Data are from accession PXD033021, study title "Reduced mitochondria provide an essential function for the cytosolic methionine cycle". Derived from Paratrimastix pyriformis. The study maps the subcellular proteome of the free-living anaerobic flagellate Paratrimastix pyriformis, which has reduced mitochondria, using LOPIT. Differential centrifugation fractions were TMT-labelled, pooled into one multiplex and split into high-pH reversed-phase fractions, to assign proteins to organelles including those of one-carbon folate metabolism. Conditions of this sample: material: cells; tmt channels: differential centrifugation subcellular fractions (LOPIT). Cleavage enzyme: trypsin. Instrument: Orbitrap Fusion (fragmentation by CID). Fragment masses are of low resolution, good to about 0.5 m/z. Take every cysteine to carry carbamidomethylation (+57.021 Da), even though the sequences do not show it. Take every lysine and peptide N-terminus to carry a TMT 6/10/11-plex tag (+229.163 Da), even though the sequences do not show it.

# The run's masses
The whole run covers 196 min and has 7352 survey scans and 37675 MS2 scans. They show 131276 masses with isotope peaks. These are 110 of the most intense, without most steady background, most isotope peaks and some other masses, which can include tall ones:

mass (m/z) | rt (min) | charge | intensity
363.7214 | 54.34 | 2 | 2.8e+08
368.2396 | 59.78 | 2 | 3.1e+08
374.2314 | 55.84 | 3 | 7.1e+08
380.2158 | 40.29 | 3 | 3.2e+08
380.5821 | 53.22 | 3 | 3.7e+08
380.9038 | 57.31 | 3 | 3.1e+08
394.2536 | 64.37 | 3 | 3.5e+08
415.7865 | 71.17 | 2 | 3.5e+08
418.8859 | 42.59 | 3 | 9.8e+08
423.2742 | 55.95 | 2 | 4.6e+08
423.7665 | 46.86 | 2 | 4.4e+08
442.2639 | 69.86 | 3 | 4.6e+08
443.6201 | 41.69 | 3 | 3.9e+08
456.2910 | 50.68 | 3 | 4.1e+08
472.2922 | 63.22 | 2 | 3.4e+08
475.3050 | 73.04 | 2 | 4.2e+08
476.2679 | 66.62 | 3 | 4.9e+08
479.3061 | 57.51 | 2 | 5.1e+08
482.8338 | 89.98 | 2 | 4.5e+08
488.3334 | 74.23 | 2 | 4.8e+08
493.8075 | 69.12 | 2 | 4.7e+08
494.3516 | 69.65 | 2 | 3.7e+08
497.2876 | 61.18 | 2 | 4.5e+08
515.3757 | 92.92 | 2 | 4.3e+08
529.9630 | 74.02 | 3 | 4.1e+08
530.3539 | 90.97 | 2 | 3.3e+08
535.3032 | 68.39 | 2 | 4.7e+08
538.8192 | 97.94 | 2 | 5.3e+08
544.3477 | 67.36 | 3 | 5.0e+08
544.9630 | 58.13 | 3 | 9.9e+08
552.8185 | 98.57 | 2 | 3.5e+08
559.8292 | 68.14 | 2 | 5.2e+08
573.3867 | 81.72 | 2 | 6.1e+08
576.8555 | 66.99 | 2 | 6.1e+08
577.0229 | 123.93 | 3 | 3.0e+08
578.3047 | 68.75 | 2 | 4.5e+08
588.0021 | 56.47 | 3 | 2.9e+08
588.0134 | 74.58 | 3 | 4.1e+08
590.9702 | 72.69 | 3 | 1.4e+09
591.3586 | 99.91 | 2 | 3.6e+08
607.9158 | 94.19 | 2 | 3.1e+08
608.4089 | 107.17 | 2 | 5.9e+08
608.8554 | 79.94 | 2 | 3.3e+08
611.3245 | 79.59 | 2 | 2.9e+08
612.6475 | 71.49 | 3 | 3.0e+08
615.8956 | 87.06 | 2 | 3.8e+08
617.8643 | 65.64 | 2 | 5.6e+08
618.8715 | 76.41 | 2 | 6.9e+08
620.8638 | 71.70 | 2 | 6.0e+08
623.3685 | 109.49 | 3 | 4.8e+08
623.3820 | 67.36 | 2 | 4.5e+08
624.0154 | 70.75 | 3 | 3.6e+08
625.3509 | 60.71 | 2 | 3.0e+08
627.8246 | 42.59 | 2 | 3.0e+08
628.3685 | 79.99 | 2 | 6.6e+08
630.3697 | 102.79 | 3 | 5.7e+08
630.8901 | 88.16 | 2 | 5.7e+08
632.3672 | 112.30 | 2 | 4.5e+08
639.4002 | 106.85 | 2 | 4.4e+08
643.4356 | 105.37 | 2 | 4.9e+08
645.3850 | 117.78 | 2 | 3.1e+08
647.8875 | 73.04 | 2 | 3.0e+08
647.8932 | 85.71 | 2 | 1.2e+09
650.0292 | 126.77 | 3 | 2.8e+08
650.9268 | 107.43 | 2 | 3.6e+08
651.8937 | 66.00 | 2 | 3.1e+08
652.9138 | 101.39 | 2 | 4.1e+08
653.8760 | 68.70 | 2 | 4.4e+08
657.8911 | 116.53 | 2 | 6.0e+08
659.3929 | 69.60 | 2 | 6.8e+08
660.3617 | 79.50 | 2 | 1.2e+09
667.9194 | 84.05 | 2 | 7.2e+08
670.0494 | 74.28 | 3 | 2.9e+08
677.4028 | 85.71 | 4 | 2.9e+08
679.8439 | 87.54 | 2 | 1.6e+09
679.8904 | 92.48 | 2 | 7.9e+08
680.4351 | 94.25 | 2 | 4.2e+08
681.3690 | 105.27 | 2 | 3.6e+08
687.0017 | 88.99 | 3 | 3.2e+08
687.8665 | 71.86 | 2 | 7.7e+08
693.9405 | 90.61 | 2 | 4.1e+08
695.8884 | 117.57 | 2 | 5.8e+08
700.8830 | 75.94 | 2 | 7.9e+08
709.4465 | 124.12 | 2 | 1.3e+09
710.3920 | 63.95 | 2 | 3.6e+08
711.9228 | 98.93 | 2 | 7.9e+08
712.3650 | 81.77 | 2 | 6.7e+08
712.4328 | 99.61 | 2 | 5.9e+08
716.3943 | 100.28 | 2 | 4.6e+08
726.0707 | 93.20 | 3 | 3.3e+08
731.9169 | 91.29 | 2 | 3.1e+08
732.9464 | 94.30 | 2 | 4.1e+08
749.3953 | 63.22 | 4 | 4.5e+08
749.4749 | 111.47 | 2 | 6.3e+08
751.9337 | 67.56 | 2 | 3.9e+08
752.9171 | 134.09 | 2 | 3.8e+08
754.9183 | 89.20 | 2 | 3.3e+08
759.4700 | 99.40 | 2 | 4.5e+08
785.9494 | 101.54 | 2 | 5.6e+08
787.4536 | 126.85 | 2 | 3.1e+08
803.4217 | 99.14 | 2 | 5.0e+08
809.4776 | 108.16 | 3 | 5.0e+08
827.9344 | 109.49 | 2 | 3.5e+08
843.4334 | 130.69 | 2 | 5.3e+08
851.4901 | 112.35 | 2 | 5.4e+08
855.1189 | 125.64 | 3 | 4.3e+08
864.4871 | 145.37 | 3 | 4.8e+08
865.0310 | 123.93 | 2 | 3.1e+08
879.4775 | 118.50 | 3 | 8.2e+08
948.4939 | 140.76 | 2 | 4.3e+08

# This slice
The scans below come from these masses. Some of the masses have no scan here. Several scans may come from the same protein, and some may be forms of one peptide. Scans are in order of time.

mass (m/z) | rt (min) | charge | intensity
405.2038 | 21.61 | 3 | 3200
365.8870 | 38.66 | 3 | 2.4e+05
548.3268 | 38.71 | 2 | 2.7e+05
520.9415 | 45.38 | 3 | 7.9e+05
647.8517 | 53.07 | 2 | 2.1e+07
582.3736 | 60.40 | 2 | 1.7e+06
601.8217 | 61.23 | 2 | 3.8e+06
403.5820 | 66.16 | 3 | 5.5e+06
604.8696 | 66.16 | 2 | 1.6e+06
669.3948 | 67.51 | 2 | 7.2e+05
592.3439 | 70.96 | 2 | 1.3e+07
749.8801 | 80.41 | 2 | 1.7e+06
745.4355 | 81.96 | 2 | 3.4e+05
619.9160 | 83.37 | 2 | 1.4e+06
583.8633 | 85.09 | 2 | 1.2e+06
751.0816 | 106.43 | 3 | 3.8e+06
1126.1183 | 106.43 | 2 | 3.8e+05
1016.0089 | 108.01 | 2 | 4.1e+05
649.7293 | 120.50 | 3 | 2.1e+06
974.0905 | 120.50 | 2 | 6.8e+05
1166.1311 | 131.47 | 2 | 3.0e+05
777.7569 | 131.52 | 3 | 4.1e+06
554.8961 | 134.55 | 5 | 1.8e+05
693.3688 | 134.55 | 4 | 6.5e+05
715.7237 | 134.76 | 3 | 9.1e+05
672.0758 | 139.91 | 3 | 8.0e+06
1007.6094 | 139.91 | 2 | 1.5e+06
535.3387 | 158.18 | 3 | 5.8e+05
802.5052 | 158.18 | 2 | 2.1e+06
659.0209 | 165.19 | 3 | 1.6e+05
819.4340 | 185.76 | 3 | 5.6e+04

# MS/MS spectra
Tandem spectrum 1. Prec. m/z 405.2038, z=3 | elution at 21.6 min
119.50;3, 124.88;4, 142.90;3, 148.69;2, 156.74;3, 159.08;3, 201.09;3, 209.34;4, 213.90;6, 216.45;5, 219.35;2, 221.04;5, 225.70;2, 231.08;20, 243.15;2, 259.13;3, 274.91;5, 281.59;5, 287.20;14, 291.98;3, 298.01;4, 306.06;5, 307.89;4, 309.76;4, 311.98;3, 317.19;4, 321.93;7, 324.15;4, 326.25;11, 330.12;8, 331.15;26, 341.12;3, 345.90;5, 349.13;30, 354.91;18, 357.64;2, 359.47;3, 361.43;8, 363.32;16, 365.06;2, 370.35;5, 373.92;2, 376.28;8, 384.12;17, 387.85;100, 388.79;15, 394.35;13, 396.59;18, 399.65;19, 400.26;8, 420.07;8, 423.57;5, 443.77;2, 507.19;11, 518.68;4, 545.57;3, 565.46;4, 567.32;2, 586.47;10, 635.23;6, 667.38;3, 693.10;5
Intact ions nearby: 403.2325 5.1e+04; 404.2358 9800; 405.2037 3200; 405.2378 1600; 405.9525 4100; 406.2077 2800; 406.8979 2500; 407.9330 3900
Peak identities: no ion series assigned
Likeliest peptide: unidentified

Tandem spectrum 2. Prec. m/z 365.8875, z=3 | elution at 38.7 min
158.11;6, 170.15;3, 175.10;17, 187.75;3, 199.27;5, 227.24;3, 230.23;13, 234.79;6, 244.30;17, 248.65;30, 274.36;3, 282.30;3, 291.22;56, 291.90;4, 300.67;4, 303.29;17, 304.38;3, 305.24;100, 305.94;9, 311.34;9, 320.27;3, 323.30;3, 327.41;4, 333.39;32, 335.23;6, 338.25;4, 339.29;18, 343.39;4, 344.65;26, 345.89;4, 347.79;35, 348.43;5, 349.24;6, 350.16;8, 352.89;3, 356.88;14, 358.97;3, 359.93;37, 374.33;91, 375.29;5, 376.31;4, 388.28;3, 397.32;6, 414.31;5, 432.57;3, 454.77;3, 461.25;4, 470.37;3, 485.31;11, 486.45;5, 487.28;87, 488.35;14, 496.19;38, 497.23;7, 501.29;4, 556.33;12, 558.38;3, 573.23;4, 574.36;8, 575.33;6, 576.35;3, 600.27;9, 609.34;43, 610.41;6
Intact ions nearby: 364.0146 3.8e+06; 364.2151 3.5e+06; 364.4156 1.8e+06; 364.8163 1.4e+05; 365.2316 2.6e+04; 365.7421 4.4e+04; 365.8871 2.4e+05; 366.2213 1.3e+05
Peak identities: 305.24 b3++, 374.33 y3, 487.28 y4, 609.34 b3, 496.19 b2, 359.93 parent-H2O+++, 248.65 b2++, 339.29 a1, 303.29 y2, 244.30 y4++, 175.10 y1, 488.35 y4 M+1, 600.27 y5, 497.23 b2 M+1, 610.41 b3 M+1, 375.29 y3 M+1
Likeliest peptide: HELIAQR [very high]

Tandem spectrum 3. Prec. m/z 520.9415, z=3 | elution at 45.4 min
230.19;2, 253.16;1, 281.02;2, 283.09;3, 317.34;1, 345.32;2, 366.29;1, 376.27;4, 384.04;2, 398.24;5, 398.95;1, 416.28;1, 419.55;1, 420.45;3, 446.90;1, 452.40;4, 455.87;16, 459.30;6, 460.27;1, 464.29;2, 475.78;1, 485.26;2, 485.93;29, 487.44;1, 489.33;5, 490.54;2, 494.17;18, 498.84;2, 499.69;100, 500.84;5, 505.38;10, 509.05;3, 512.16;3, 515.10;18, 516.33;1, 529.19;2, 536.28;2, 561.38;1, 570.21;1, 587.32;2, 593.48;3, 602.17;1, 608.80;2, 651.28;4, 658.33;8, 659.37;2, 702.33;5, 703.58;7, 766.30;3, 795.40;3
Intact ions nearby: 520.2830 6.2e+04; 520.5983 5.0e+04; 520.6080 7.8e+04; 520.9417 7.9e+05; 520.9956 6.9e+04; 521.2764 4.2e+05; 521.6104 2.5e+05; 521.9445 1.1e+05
Peak identities: 515.10 parent-H2O+++, 455.87 b6++, 505.38 y2-H2O, 658.33 b4, 376.27 y1, 452.40 y5++, 651.28 y3, 593.48 b8++, 766.30 y4, 795.40 b5, 659.37 b4 M+1
Likeliest peptide: DALEHDQM(+15.99)K [very high]

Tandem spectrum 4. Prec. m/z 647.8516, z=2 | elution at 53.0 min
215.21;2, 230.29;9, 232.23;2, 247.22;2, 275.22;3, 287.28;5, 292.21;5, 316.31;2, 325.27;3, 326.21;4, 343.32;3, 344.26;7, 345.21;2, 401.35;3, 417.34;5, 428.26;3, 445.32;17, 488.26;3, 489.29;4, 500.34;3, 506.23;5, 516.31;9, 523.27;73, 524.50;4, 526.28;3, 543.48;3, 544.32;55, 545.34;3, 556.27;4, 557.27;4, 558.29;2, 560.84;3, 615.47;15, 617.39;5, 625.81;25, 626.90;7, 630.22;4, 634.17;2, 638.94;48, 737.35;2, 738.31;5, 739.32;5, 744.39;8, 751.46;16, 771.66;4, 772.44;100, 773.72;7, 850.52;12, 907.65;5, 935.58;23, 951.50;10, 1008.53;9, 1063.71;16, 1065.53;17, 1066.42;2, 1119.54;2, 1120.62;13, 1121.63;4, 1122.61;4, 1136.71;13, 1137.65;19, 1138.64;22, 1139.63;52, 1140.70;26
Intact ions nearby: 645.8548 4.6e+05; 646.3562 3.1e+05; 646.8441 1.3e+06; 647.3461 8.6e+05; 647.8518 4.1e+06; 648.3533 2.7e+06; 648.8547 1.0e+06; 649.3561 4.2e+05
Peak identities: 772.44 b6, 523.27 y4, 544.32 b4, 638.94 parent-H2O++, 935.58 b7, 445.32 b3, 1063.71 b8, 751.46 y6, 615.47 a5, 1120.62 b9, 850.52 y7, 951.50 y8, 1008.53 y9, 516.31 a4, 344.26 b2, 506.23 y4-NH3, 417.34 a3, 287.28 b1, 1121.63 b9 M+1, 326.21 b2-H2O, 526.28 b4-H2O, 545.34 b4 M+1, 316.31 a2, 232.23 y2, 215.21 y2-NH3
Likeliest peptide: GGTVVEYQGR [very high]

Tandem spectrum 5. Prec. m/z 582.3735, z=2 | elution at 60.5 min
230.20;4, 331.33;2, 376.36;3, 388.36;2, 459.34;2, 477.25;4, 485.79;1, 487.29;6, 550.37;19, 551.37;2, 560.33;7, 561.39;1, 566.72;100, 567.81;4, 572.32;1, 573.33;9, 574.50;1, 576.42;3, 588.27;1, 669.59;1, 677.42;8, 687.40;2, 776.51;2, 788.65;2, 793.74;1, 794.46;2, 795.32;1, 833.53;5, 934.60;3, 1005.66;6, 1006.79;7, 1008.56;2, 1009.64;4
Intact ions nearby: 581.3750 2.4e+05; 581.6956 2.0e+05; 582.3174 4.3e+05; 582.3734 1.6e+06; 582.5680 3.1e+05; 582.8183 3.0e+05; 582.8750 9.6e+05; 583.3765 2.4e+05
Peak identities: 573.33 parent-H2O++, 677.42 y4, 560.33 a4, 487.29 b3, 833.53 y6, 477.25 y2, 576.42 y3, 376.36 y1, 687.40 b5, 388.36 b2, 331.33 b1
Likeliest peptide: TGVTVTK [very high]

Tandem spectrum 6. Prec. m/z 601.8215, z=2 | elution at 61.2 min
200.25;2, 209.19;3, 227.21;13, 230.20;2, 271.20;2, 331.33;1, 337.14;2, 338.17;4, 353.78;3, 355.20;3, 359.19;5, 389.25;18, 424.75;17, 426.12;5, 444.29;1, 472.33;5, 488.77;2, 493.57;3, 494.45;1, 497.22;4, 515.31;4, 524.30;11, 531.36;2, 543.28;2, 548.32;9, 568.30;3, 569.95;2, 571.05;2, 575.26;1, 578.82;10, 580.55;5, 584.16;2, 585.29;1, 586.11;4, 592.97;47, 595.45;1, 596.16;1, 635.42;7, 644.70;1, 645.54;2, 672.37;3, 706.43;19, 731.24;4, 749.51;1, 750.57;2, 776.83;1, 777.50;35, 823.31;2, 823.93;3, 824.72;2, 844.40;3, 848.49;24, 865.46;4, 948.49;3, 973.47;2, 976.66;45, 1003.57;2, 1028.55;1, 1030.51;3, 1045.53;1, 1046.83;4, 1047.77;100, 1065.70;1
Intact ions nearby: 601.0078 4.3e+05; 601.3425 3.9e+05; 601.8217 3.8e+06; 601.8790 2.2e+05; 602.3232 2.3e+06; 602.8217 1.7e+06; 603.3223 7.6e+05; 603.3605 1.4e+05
Peak identities: 1047.77 b8, 592.97 parent-H2O++, 976.66 b7, 777.50 b5, 848.49 b6, 706.43 b4, 227.21 y2, 635.42 b3, 472.33 b2, 426.12 y4, 359.19 b1, 338.17 y3-NH3, 497.22 y5, 731.24 y7, 1030.51 b8-NH3, 209.19 y2-H2O, 948.49 a7, 355.20 y3, 844.40 y8, 568.30 y6, 337.14 y3-H2O
Likeliest peptide: EIYAAAQAH [very high]

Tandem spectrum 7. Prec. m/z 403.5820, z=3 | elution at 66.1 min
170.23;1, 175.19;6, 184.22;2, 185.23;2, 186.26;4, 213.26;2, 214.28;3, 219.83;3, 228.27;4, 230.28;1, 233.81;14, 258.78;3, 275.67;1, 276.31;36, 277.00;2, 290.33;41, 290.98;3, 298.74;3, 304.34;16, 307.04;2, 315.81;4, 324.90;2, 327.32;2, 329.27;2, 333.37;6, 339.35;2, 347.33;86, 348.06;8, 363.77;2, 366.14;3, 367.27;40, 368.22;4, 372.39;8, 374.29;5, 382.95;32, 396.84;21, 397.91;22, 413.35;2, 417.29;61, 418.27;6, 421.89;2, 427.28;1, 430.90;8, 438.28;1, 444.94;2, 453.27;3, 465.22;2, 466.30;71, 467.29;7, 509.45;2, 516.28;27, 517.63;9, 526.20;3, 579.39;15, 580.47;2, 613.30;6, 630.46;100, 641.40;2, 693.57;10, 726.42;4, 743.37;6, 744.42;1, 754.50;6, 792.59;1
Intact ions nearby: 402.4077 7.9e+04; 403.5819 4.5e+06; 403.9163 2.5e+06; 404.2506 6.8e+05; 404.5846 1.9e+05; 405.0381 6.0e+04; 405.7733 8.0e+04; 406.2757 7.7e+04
Peak identities: 630.46 y5, 347.33 b4++, 466.30 b2, 417.29 y3, 290.33 b3++, 367.27 b1, 516.28 y4, 397.91 parent-H2O+++, 396.84 b5++, 304.34 y2, 579.39 b3, 233.81 b2++, 693.57 b4, 517.63 b7++, 372.39 y6++, 467.29 b2 M+1, 418.27 y3 M+1, 175.19 y1, 315.81 y5++, 368.22 b1 M+1, 726.42 y6-NH3, 258.78 y4++, 453.27 b6++, 421.89 y7++, 580.47 b3 M+1
Likeliest peptide: HVLNVLER [very high]

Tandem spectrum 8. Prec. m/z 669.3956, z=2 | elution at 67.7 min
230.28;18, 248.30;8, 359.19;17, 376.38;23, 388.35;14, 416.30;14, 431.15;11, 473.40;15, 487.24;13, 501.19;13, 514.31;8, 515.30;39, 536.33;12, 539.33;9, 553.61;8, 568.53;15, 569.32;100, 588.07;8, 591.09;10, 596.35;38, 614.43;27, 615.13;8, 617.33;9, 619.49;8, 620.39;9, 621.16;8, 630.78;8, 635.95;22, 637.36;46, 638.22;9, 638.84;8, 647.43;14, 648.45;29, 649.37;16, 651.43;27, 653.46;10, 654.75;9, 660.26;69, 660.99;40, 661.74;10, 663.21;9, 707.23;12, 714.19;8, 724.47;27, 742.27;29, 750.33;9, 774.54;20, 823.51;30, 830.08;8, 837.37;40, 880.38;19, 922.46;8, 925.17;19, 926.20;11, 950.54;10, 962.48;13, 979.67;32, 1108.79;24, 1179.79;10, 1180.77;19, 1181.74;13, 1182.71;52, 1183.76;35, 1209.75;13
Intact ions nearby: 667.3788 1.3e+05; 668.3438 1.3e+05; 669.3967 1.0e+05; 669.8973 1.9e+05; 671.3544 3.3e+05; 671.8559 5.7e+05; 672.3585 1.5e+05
Peak identities: 660.26 parent-H2O++, 515.30 b3, 596.35 y3, 979.67 y7, 823.51 y5, 724.47 y4, 614.43 b4, 376.38 y1, 359.19 b1, 416.30 b2, 388.35 a2, 487.24 a3, 962.48 b7, 539.33 y2, 922.46 y6
Likeliest peptide: EGVVQGYK [very high]

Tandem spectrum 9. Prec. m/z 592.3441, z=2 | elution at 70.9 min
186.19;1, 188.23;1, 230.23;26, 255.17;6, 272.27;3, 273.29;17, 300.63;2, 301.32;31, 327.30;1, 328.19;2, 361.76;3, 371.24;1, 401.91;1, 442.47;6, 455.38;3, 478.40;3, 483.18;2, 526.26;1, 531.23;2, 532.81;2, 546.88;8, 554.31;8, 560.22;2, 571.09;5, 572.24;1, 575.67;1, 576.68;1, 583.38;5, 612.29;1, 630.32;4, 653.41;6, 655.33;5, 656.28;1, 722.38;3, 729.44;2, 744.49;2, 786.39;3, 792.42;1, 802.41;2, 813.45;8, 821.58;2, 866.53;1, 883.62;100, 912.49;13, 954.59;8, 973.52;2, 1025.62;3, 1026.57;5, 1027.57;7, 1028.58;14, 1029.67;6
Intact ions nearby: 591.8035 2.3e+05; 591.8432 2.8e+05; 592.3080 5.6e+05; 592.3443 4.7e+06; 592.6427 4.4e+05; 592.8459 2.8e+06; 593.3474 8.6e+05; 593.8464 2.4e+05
Peak identities: 883.62 y8, 301.32 b1, 273.29 a1, 912.49 b7, 813.45 b6, 554.31 b4, 653.41 b5, 442.47 y8++, 255.17 y2-NH3, 583.38 parent-H2O++, 630.32 y5, 272.27 y2, 786.39 y7, 455.38 b3, 531.23 y4, 371.24 y3
Likeliest peptide: APGVVCVPR [very high]

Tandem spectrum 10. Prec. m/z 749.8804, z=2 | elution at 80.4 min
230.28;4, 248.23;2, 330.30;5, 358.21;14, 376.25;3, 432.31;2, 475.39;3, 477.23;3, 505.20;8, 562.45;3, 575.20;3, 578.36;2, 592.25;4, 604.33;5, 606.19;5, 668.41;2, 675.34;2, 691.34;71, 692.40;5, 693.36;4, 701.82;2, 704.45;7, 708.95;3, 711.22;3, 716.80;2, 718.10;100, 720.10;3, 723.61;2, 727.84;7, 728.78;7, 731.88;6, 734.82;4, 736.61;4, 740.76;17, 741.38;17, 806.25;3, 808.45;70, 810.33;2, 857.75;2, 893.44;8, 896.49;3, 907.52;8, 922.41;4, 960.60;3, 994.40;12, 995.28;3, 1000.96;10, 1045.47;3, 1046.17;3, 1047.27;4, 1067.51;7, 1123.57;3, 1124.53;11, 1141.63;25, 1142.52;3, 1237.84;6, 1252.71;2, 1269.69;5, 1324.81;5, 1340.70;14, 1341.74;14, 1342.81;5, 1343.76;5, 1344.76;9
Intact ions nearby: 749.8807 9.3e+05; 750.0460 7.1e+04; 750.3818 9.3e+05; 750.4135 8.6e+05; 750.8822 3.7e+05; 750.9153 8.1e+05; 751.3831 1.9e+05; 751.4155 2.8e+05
Peak identities: 691.34 y6, 808.45 b5, 1141.63 y10, 740.76 parent-H2O++, 358.21 b1, 994.40 y9, 1124.53 b8, 505.20 b2, 907.52 b6, 893.44 y8, 1067.51 b7, 330.30 a1, 692.40 y6 M+1, 693.36 b4, 592.25 y5, 575.20 y5-NH3, 995.28 y9 M+1, 1142.52 y10 M+1, 477.23 a2, 1123.57 y10-H2O, 675.34 b4-H2O, 432.31 y4, 578.36 a3
Likeliest peptide: QFTSDVCGLSR [very high]

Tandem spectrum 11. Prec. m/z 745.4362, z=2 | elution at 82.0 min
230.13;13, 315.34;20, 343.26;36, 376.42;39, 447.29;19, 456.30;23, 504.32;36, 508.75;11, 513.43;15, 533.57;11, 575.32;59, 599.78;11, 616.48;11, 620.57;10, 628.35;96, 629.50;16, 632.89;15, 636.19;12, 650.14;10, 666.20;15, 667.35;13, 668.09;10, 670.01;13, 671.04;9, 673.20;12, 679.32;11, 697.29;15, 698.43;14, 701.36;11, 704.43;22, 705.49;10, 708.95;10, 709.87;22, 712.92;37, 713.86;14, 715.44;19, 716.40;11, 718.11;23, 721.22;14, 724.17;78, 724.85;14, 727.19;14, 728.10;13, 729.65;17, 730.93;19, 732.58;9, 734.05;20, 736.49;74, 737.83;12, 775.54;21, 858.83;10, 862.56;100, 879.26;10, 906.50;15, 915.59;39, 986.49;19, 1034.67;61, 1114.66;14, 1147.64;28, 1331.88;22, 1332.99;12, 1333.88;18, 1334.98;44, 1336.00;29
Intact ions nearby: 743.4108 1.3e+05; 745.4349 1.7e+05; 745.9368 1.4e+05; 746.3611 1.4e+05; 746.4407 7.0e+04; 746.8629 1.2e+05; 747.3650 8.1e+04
Peak identities: 862.56 y7, 628.35 b4, 736.49 parent-H2O++, 1034.67 y9, 575.32 y4, 376.42 y1, 915.59 b7, 504.32 y3, 343.26 b1, 1147.64 y10, 456.30 b2, 704.43 y5, 775.54 y6, 315.34 a1, 986.49 b8, 447.29 y2, 715.44 b5, 629.50 b4 M+1, 513.43 b3, 697.29 b5-H2O, 1114.66 b10, 716.40 b5 M+1, 705.49 y5 M+1
Likeliest peptide: LLGDSAEAGAK [very high]

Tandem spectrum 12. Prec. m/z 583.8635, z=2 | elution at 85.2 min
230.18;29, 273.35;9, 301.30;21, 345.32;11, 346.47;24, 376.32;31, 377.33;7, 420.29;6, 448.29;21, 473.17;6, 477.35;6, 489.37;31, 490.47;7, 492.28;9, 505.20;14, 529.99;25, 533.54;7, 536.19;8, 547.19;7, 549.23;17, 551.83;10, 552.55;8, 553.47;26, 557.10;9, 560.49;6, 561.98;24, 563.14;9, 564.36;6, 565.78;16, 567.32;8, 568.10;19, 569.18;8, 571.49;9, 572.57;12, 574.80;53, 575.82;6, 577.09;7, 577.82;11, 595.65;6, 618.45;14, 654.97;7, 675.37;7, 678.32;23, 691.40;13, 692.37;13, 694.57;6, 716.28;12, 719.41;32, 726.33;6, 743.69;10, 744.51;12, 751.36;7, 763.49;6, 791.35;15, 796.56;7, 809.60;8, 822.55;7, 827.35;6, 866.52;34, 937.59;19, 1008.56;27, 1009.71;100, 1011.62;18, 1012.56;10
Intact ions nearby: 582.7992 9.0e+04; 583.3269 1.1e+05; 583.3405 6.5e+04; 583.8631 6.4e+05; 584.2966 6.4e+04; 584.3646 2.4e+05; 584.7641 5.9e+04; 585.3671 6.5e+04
Peak identities: no ion series assigned
Likeliest peptide: unassigned

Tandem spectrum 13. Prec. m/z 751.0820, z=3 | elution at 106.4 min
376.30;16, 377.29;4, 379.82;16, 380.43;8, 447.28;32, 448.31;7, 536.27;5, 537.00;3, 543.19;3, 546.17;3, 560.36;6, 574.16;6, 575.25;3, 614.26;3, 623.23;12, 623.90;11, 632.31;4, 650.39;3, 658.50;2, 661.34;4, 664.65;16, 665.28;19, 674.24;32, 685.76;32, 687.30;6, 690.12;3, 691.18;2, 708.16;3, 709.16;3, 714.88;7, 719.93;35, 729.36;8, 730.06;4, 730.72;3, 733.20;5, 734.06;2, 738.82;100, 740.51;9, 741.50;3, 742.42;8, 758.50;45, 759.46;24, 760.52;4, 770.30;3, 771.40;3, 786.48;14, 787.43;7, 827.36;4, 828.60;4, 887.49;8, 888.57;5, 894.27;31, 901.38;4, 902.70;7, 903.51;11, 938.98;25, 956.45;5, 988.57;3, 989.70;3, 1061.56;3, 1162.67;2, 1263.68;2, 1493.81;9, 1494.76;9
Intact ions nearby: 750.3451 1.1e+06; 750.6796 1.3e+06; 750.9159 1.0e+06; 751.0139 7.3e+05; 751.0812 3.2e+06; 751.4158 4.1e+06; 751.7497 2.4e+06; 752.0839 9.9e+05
Peak identities: 738.82 b12-H2O++, 758.50 y5, 447.28 y2, 894.27 b15-H2O++, 938.98 b16++, 759.46 y5 M+1, 376.30 y1, 379.82 y5++, 786.48 b6, 623.23 b10-H2O++, 740.51 y5-H2O, 1494.76 b12 M+1, 1493.81 b12, 887.49 y6, 448.31 y2 M+1, 787.43 b6 M+1, 560.36 y3, 687.30 b5, 888.57 y6 M+1, 632.31 b10++, 901.38 b7, 661.34 y4, 377.29 y1 M+1, 988.57 y7, 1061.56 b8, 1263.68 b10, 1162.67 b9
Likeliest peptide: SGSILVDCTTTEPTLAK [very high]

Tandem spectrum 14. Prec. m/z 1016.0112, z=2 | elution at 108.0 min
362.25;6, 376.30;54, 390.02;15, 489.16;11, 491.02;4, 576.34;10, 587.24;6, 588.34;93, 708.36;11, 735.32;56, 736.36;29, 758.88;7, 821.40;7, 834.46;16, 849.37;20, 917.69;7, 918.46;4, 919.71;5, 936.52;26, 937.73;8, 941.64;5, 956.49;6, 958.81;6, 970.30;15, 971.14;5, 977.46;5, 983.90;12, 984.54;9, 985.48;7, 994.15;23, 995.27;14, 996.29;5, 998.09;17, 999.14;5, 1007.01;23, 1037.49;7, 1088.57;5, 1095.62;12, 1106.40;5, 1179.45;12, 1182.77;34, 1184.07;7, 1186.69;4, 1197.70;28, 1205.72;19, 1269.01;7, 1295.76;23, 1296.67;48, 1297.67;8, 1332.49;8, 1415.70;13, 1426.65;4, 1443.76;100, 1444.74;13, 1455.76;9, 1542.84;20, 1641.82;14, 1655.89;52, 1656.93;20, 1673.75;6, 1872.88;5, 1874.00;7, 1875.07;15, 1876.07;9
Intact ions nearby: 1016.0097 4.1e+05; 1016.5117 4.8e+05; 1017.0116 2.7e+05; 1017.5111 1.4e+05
Peak identities: 1443.76 b10, 588.34 y3, 735.32 y4, 376.30 y1, 1655.89 b12, 1296.67 b9, 1182.77 y8, 1197.70 b8, 936.52 b6, 1295.76 y9, 1007.01 parent-H2O++, 1542.84 y11, 849.37 b5, 1656.93 b12 M+1, 834.46 y5, 390.02 b1, 1641.82 y12, 1444.74 b10 M+1, 1415.70 a10, 1095.62 y7, 1179.45 b8-H2O, 708.36 a4, 489.16 b2, 576.34 b3, 1455.76 y10, 1297.67 b9 M+1, 1037.49 b7, 362.25 a1, 977.46 y6-NH3, 1426.65 b10-NH3
Likeliest peptide: CVSCLSTCVFPDK [very high]

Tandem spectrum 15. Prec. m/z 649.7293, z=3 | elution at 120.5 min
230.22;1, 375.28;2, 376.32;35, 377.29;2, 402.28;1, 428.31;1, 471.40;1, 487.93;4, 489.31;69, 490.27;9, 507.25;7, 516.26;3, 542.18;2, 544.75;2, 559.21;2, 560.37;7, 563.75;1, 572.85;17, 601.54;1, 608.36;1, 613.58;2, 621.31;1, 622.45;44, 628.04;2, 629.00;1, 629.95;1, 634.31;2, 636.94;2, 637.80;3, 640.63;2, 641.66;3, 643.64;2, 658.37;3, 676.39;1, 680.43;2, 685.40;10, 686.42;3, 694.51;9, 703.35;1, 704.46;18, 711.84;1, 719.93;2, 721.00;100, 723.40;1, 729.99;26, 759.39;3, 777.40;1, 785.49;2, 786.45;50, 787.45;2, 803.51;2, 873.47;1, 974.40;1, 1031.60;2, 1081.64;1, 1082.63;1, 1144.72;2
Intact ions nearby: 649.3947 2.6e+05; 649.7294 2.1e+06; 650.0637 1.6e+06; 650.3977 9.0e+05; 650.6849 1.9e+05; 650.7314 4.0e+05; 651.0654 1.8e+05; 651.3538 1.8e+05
Peak identities: 721.00 b14-H2O++, 489.31 y2, 786.45 b15++, 622.45 b11++, 376.32 y1, 729.99 b14++, 704.46 y5, 572.85 b10++, 685.40 b13-H2O++, 694.51 b13++, 490.27 y2 M+1, 560.37 y3, 507.25 b9-H2O++, 658.37 b4, 516.26 b9++, 759.39 b5, 377.29 y1 M+1, 1031.60 b9, 1144.72 b10, 559.21 b3, 803.51 y6, 785.49 y6-H2O
Likeliest peptide: VVMVTGGTGLVGSAIK [very high]

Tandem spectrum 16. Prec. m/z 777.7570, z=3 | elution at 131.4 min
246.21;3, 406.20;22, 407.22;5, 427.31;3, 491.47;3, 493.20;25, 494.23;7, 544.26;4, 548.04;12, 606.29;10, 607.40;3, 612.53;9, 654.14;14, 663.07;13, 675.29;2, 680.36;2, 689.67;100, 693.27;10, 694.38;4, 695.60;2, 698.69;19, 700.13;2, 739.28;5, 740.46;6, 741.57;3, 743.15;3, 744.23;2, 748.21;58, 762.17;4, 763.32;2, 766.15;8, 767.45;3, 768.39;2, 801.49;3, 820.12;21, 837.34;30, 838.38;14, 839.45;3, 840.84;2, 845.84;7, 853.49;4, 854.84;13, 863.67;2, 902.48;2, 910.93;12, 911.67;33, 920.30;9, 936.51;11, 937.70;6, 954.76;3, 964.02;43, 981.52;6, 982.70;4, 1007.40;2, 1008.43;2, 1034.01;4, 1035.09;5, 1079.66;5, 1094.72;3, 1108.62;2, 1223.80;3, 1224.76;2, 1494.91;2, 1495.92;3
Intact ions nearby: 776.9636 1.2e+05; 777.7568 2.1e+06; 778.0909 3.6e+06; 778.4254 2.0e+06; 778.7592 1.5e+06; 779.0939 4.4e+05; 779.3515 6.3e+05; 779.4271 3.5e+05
Peak identities: 689.67 b12-H2O++, 748.21 b13++, 964.02 b18++, 837.34 y8, 493.20 y4, 406.20 y3, 820.12 b15++, 698.69 b12++, 654.14 b11-H2O++, 838.38 y8 M+1, 663.07 b11++, 854.84 b16-H2O++ or b16-NH3++, 548.04 b9++, 910.93 b17-H2O++, 936.51 y9, 693.27 y6, 606.29 y5, 612.53 b10++, 920.30 b17++, 494.23 y4 M+1, 845.84 y16++, 981.52 b8, 937.70 y9 M+1, 740.46 b6, 407.22 y3 M+1, 853.49 b7, 694.38 y6 M+1, 544.26 b4, 982.70 b8 M+1, 954.76 b18-H2O++, 1094.72 b9, 741.57 b6 M+1, 607.40 y5 M+1, 767.45 b14-H2O++, 1223.80 b10, 246.21 y2, 1007.40 y10, 1108.62 y11, 1008.43 y10 M+1, 1494.91 b13, 1224.76 b10 M+1
Likeliest peptide: VGGTPVLQLETAVGSSISCAR [very high]

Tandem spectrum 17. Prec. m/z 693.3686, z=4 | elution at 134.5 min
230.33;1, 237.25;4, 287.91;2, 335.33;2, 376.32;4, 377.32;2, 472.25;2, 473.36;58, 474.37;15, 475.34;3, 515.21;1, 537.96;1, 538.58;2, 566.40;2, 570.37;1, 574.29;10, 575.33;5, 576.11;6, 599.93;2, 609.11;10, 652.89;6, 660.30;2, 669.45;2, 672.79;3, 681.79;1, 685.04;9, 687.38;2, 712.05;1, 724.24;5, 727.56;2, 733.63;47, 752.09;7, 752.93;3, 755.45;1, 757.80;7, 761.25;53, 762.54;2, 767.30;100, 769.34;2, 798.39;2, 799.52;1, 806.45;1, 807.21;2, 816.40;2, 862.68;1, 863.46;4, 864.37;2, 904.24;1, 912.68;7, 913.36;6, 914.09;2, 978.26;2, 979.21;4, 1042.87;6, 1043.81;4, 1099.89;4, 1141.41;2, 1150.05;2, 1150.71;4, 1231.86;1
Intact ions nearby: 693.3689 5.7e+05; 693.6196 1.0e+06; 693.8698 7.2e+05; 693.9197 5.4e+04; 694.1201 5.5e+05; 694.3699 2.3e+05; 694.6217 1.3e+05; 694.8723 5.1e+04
Peak identities: 473.36 y2, 474.37 y2 M+1, 609.11 b13+++, 574.29 y3, 912.68 b13++, 376.32 y1, 237.25 y2++, 287.91 y3++, 669.45 y4-H2O, 978.26 b14++, 377.32 y1 M+1
Likeliest peptide: ILNFMMENHHDIVMELTPK [very high]

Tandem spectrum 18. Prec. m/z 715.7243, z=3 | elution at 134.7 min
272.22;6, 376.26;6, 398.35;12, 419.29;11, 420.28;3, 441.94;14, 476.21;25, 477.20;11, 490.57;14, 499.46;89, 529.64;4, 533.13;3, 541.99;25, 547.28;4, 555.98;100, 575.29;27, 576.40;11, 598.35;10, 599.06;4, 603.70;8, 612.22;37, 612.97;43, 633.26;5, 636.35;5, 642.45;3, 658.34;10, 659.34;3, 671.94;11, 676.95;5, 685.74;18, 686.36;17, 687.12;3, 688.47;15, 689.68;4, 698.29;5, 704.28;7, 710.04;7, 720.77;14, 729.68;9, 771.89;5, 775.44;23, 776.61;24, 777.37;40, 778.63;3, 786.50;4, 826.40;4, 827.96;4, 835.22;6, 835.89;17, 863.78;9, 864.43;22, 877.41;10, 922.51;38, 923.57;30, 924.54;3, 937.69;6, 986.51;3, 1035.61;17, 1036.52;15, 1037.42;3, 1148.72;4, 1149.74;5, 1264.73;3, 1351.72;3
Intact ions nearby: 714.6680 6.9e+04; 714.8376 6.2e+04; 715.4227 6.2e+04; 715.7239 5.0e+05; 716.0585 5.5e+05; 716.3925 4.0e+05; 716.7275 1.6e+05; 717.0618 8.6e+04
Peak identities: 555.98 b8++, 499.46 b7++, 777.37 b5-H2O or b12-H2O++, 922.51 y8, 612.22 b9++, 575.29 y5, 476.21 y4, 775.44 y7, 685.74 b10++, 1035.61 y9, 688.47 y6, 441.94 b6++, 398.35 b5++, 419.29 y3, 576.40 y5 M+1, 658.34 b4, 863.78 b14++, 729.68 b11++, 937.69 b15++, 272.22 y2, 676.95 b10-H2O++, 826.40 b13-H2O++, 1148.72 y10, 986.51 b16++, 420.28 y3 M+1, 659.34 b4 M+1
Likeliest peptide: EVAEHSDIIFSIVGFPR [very high]

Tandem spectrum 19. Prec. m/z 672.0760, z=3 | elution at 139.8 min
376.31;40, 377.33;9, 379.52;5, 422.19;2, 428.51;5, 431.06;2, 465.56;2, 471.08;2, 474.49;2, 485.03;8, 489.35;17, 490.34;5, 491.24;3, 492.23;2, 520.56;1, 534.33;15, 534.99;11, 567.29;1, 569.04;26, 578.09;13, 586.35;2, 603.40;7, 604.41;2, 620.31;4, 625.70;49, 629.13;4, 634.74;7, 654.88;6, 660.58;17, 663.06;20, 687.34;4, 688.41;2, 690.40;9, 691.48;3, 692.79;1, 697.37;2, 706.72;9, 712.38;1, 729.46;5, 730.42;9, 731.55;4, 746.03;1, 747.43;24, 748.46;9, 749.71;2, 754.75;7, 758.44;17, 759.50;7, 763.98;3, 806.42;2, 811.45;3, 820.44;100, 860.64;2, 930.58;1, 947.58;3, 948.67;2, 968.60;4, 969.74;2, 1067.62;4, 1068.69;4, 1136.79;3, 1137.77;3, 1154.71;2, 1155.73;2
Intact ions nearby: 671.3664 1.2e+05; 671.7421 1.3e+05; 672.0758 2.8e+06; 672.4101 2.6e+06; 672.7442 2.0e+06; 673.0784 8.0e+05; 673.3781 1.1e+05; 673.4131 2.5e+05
Peak identities: 820.44 b14++, 625.70 b10-H2O++, 376.31 y1, 569.04 b9-H2O++, 747.43 y5, 663.06 b11++, 758.44 b5, 489.35 y2, 534.33 b8++, 578.09 b9++, 706.72 b12++, 730.42 y5-NH3 or a5, 690.40 y4, 748.46 y5 M+1, 377.33 y1 M+1, 759.50 b5 M+1, 603.40 y3, 490.34 y2 M+1, 729.46 y5-H2O, 1067.62 b8, 687.34 b4, 629.13 y10++, 968.60 b7, 691.48 y4 M+1, 947.58 y7, 969.74 b7 M+1, 604.41 y3 M+1, 586.35 y3-NH3, 474.49 y7++, 688.41 b4 M+1, 1154.71 b9, 948.67 y7 M+1, 1155.73 b9 M+1
Likeliest peptide: NFPVAPLVSLGSNIK [very high]

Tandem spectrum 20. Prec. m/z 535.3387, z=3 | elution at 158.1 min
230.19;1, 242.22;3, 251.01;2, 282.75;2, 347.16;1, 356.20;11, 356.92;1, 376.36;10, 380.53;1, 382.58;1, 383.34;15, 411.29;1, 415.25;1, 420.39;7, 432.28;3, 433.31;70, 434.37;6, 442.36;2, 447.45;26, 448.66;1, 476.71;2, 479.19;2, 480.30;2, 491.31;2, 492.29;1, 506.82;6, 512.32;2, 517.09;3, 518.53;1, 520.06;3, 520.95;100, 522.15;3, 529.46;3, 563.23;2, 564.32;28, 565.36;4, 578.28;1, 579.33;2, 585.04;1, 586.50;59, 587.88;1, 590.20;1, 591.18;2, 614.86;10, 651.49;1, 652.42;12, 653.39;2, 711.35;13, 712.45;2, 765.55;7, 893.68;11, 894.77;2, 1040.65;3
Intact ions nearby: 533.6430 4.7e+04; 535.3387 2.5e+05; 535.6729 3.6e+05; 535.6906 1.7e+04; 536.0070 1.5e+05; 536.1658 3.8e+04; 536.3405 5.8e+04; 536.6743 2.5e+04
Peak identities: 520.95 b7++, 433.31 y2, 586.50 b8++, 564.32 y3, 447.45 b6++, 383.34 b5++, 711.35 y4, 652.42 b4, 893.68 b6, 356.20 y4++, 376.36 y1, 614.86 b9++, 765.55 b5, 420.39 y5++, 434.37 y2 M+1, 565.36 y3 M+1, 529.46 parent-H2O+++, 1040.65 b7, 653.39 b4 M+1, 476.71 y6++, 894.77 b6 M+1, 712.45 y4 M+1
Likeliest peptide: VLPILQFMGK [very high]

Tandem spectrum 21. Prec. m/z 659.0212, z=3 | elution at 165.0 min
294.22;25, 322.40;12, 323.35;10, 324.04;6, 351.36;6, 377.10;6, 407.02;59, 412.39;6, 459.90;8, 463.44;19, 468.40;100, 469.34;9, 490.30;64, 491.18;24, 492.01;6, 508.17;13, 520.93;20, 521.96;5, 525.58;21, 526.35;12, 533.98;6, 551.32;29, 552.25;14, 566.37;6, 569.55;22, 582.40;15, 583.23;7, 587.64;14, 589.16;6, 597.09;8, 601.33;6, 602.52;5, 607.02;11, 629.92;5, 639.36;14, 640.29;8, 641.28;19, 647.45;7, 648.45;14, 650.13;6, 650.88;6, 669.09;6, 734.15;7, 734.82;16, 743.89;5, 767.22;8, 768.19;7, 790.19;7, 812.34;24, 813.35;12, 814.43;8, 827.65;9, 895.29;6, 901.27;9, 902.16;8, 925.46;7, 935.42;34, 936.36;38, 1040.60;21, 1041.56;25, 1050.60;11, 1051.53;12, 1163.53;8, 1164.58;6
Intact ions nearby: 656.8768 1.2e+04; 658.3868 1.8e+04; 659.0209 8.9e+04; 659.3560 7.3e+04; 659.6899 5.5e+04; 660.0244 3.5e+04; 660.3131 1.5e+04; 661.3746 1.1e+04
Peak identities: 468.40 y7++, 490.30 b2, 407.02 b5++, 935.42 y7, 812.34 b5, 491.18 b2 M+1, 569.55 b8++, 525.58 y8++, 1040.60 b7, 520.93 b7++, 463.44 b6++, 582.40 y9++, 639.36 y4, 508.17 y3, 322.40 y2, 813.35 b5 M+1, 1050.60 y8, 827.65 b12++, 901.27 b13++, 1163.53 y9, 767.22 y5, 925.46 b6, 669.09 b10++, 1164.58 y9 M+1, 377.10 b1
Likeliest peptide: FLPPQLDPAQMWFR [very high]

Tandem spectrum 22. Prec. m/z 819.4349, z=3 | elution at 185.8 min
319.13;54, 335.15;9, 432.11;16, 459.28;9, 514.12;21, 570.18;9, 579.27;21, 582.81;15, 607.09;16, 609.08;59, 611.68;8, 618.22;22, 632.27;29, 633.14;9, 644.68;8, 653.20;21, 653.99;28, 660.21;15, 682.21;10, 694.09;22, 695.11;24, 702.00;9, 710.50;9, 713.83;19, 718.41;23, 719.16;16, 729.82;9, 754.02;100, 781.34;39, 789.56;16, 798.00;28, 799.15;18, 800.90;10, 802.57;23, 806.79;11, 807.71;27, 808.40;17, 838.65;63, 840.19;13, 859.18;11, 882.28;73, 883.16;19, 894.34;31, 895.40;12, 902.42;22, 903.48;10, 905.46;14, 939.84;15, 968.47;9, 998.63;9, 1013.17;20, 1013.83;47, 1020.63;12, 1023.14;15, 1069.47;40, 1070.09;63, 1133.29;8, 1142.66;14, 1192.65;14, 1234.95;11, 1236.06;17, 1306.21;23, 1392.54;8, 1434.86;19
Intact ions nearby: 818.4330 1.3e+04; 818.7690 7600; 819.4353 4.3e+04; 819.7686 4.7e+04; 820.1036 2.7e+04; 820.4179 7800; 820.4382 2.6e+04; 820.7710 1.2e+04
Peak identities: 882.28 b14++, 838.65 b13++, 319.13 y3, 1069.47 b17++, 781.34 y7, 894.34 y8, 579.27 y5, 1013.17 b16++, 1434.86 b11, 432.11 y4, 905.46 b6, 895.40 y8 M+1, 1020.63 b7, 611.68 y11++
Likeliest peptide: LTYGQLDTLAEQLSDFLGSR [very high]

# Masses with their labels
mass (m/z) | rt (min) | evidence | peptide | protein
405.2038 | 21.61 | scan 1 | unassigned | -
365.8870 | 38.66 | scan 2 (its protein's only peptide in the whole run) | HELIAQR | Cilia- and flagella-associated protein 251 (A0ABQ8U6I6) (rests on one peptide)
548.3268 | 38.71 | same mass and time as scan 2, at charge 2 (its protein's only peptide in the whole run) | HELIAQR | Cilia- and flagella-associated protein 251 (A0ABQ8U6I6) (rests on one peptide)
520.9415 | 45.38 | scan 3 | DALEHDQM(+15.99)K | UTP--glucose-1-phosphate uridylyltransferase (A0ABQ8UMH6)
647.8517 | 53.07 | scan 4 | GGTVVEYQGR | UTP--glucose-1-phosphate uridylyltransferase (A0ABQ8UMH6)
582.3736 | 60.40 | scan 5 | TGVTVTK | Calcium-binding EF-hand family protein (A0ABQ8U8A5)
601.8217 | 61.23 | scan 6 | EIYAAAQAH | 2-hydroxy-3-oxopropionate reductase (A0ABQ8UJZ9)
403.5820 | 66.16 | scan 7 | HVLNVLER | Calcium-binding EF-hand family protein (A0ABQ8U8A5)
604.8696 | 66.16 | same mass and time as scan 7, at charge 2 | HVLNVLER | Calcium-binding EF-hand family protein (A0ABQ8U8A5)
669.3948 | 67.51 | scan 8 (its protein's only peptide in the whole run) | EGVVQGYK | Erythroid differentiation-related factor 1 (A0ABQ8USR4) (rests on one peptide)
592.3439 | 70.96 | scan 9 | APGVVCVPR | UTP--glucose-1-phosphate uridylyltransferase (A0ABQ8UMH6)
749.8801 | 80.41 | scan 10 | QFTSDVCGLSR | Transmembrane 9 superfamily member (A0ABQ8U9B9)
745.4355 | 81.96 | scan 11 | LLGDSAEAGAK | Tyrocidine synthase 3 (A0ABQ8UAR8)
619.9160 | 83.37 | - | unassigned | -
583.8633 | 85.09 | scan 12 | unassigned | -
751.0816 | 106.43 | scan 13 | SGSILVDCTTTEPTLAK | 2-hydroxy-3-oxopropionate reductase (A0ABQ8UJZ9)
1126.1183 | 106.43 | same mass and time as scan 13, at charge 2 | SGSILVDCTTTEPTLAK | 2-hydroxy-3-oxopropionate reductase (A0ABQ8UJZ9)
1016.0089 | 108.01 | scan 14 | CVSCLSTCVFPDK | GDP-L-fucose synthase (A0ABQ8U7X3)
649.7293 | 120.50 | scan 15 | VVMVTGGTGLVGSAIK | GDP-L-fucose synthase (A0ABQ8U7X3)
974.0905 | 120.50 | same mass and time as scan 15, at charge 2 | VVMVTGGTGLVGSAIK | GDP-L-fucose synthase (A0ABQ8U7X3)
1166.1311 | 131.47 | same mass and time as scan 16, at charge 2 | VGGTPVLQLETAVGSSISCAR | UTP--glucose-1-phosphate uridylyltransferase (A0ABQ8UMH6)
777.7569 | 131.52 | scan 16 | VGGTPVLQLETAVGSSISCAR | UTP--glucose-1-phosphate uridylyltransferase (A0ABQ8UMH6)
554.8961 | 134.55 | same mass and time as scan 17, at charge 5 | ILNFMMENHHDIVMELTPK | UTP--glucose-1-phosphate uridylyltransferase (A0ABQ8UMH6)
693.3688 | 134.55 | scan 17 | ILNFMMENHHDIVMELTPK | UTP--glucose-1-phosphate uridylyltransferase (A0ABQ8UMH6)
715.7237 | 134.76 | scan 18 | EVAEHSDIIFSIVGFPR | 2-hydroxy-3-oxopropionate reductase (A0ABQ8UJZ9)
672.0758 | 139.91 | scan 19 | NFPVAPLVSLGSNIK | UTP--glucose-1-phosphate uridylyltransferase (A0ABQ8UMH6)
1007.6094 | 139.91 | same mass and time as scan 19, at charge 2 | NFPVAPLVSLGSNIK | UTP--glucose-1-phosphate uridylyltransferase (A0ABQ8UMH6)
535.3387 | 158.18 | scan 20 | VLPILQFMGK | 2-hydroxy-3-oxopropionate reductase (A0ABQ8UJZ9)
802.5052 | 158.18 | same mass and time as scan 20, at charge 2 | VLPILQFMGK | 2-hydroxy-3-oxopropionate reductase (A0ABQ8UJZ9)
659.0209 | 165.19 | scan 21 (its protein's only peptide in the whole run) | FLPPQLDPAQMWFR | Histidine phosphatase superfamily (A0ABQ8UR72) (rests on one peptide)
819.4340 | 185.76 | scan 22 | LTYGQLDTLAEQLSDFLGSR | Tyrocidine synthase 3 (A0ABQ8UAR8)

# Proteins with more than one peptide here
- Scans 3, 4, 9, 16, 17 and 19: 6 peptides of UTP--glucose-1-phosphate uridylyltransferase (PAPYR_4416, A0ABQ8UMH6). These scans cover residues 226-244, 251-260, 300-308, 318-347 and 382-396 of its 969 residues.
- Scans 5 and 7: 2 peptides of Calcium-binding EF-hand family protein (PAPYR_10148, A0ABQ8U8A5). These scans cover residues 143-149 and 226-233 of its 504 residues.
- Scans 6, 13, 18 and 20: 4 peptides of 2-hydroxy-3-oxopropionate reductase (PAPYR_5753, A0ABQ8UJZ9). These scans cover residues 58-74, 92-117 and 152-161 of its 323 residues.
- Scans 11 and 22: 2 peptides of Tyrocidine synthase 3 (PAPYR_10836, A0ABQ8UAR8). These scans cover residues 828-838 and 1999-2018 of its 5017 residues.
- Scans 14 and 15: 2 peptides of GDP-L-fucose synthase (PAPYR_10347, A0ABQ8U7X3). These scans cover residues 13-28 and 113-125 of its 325 residues.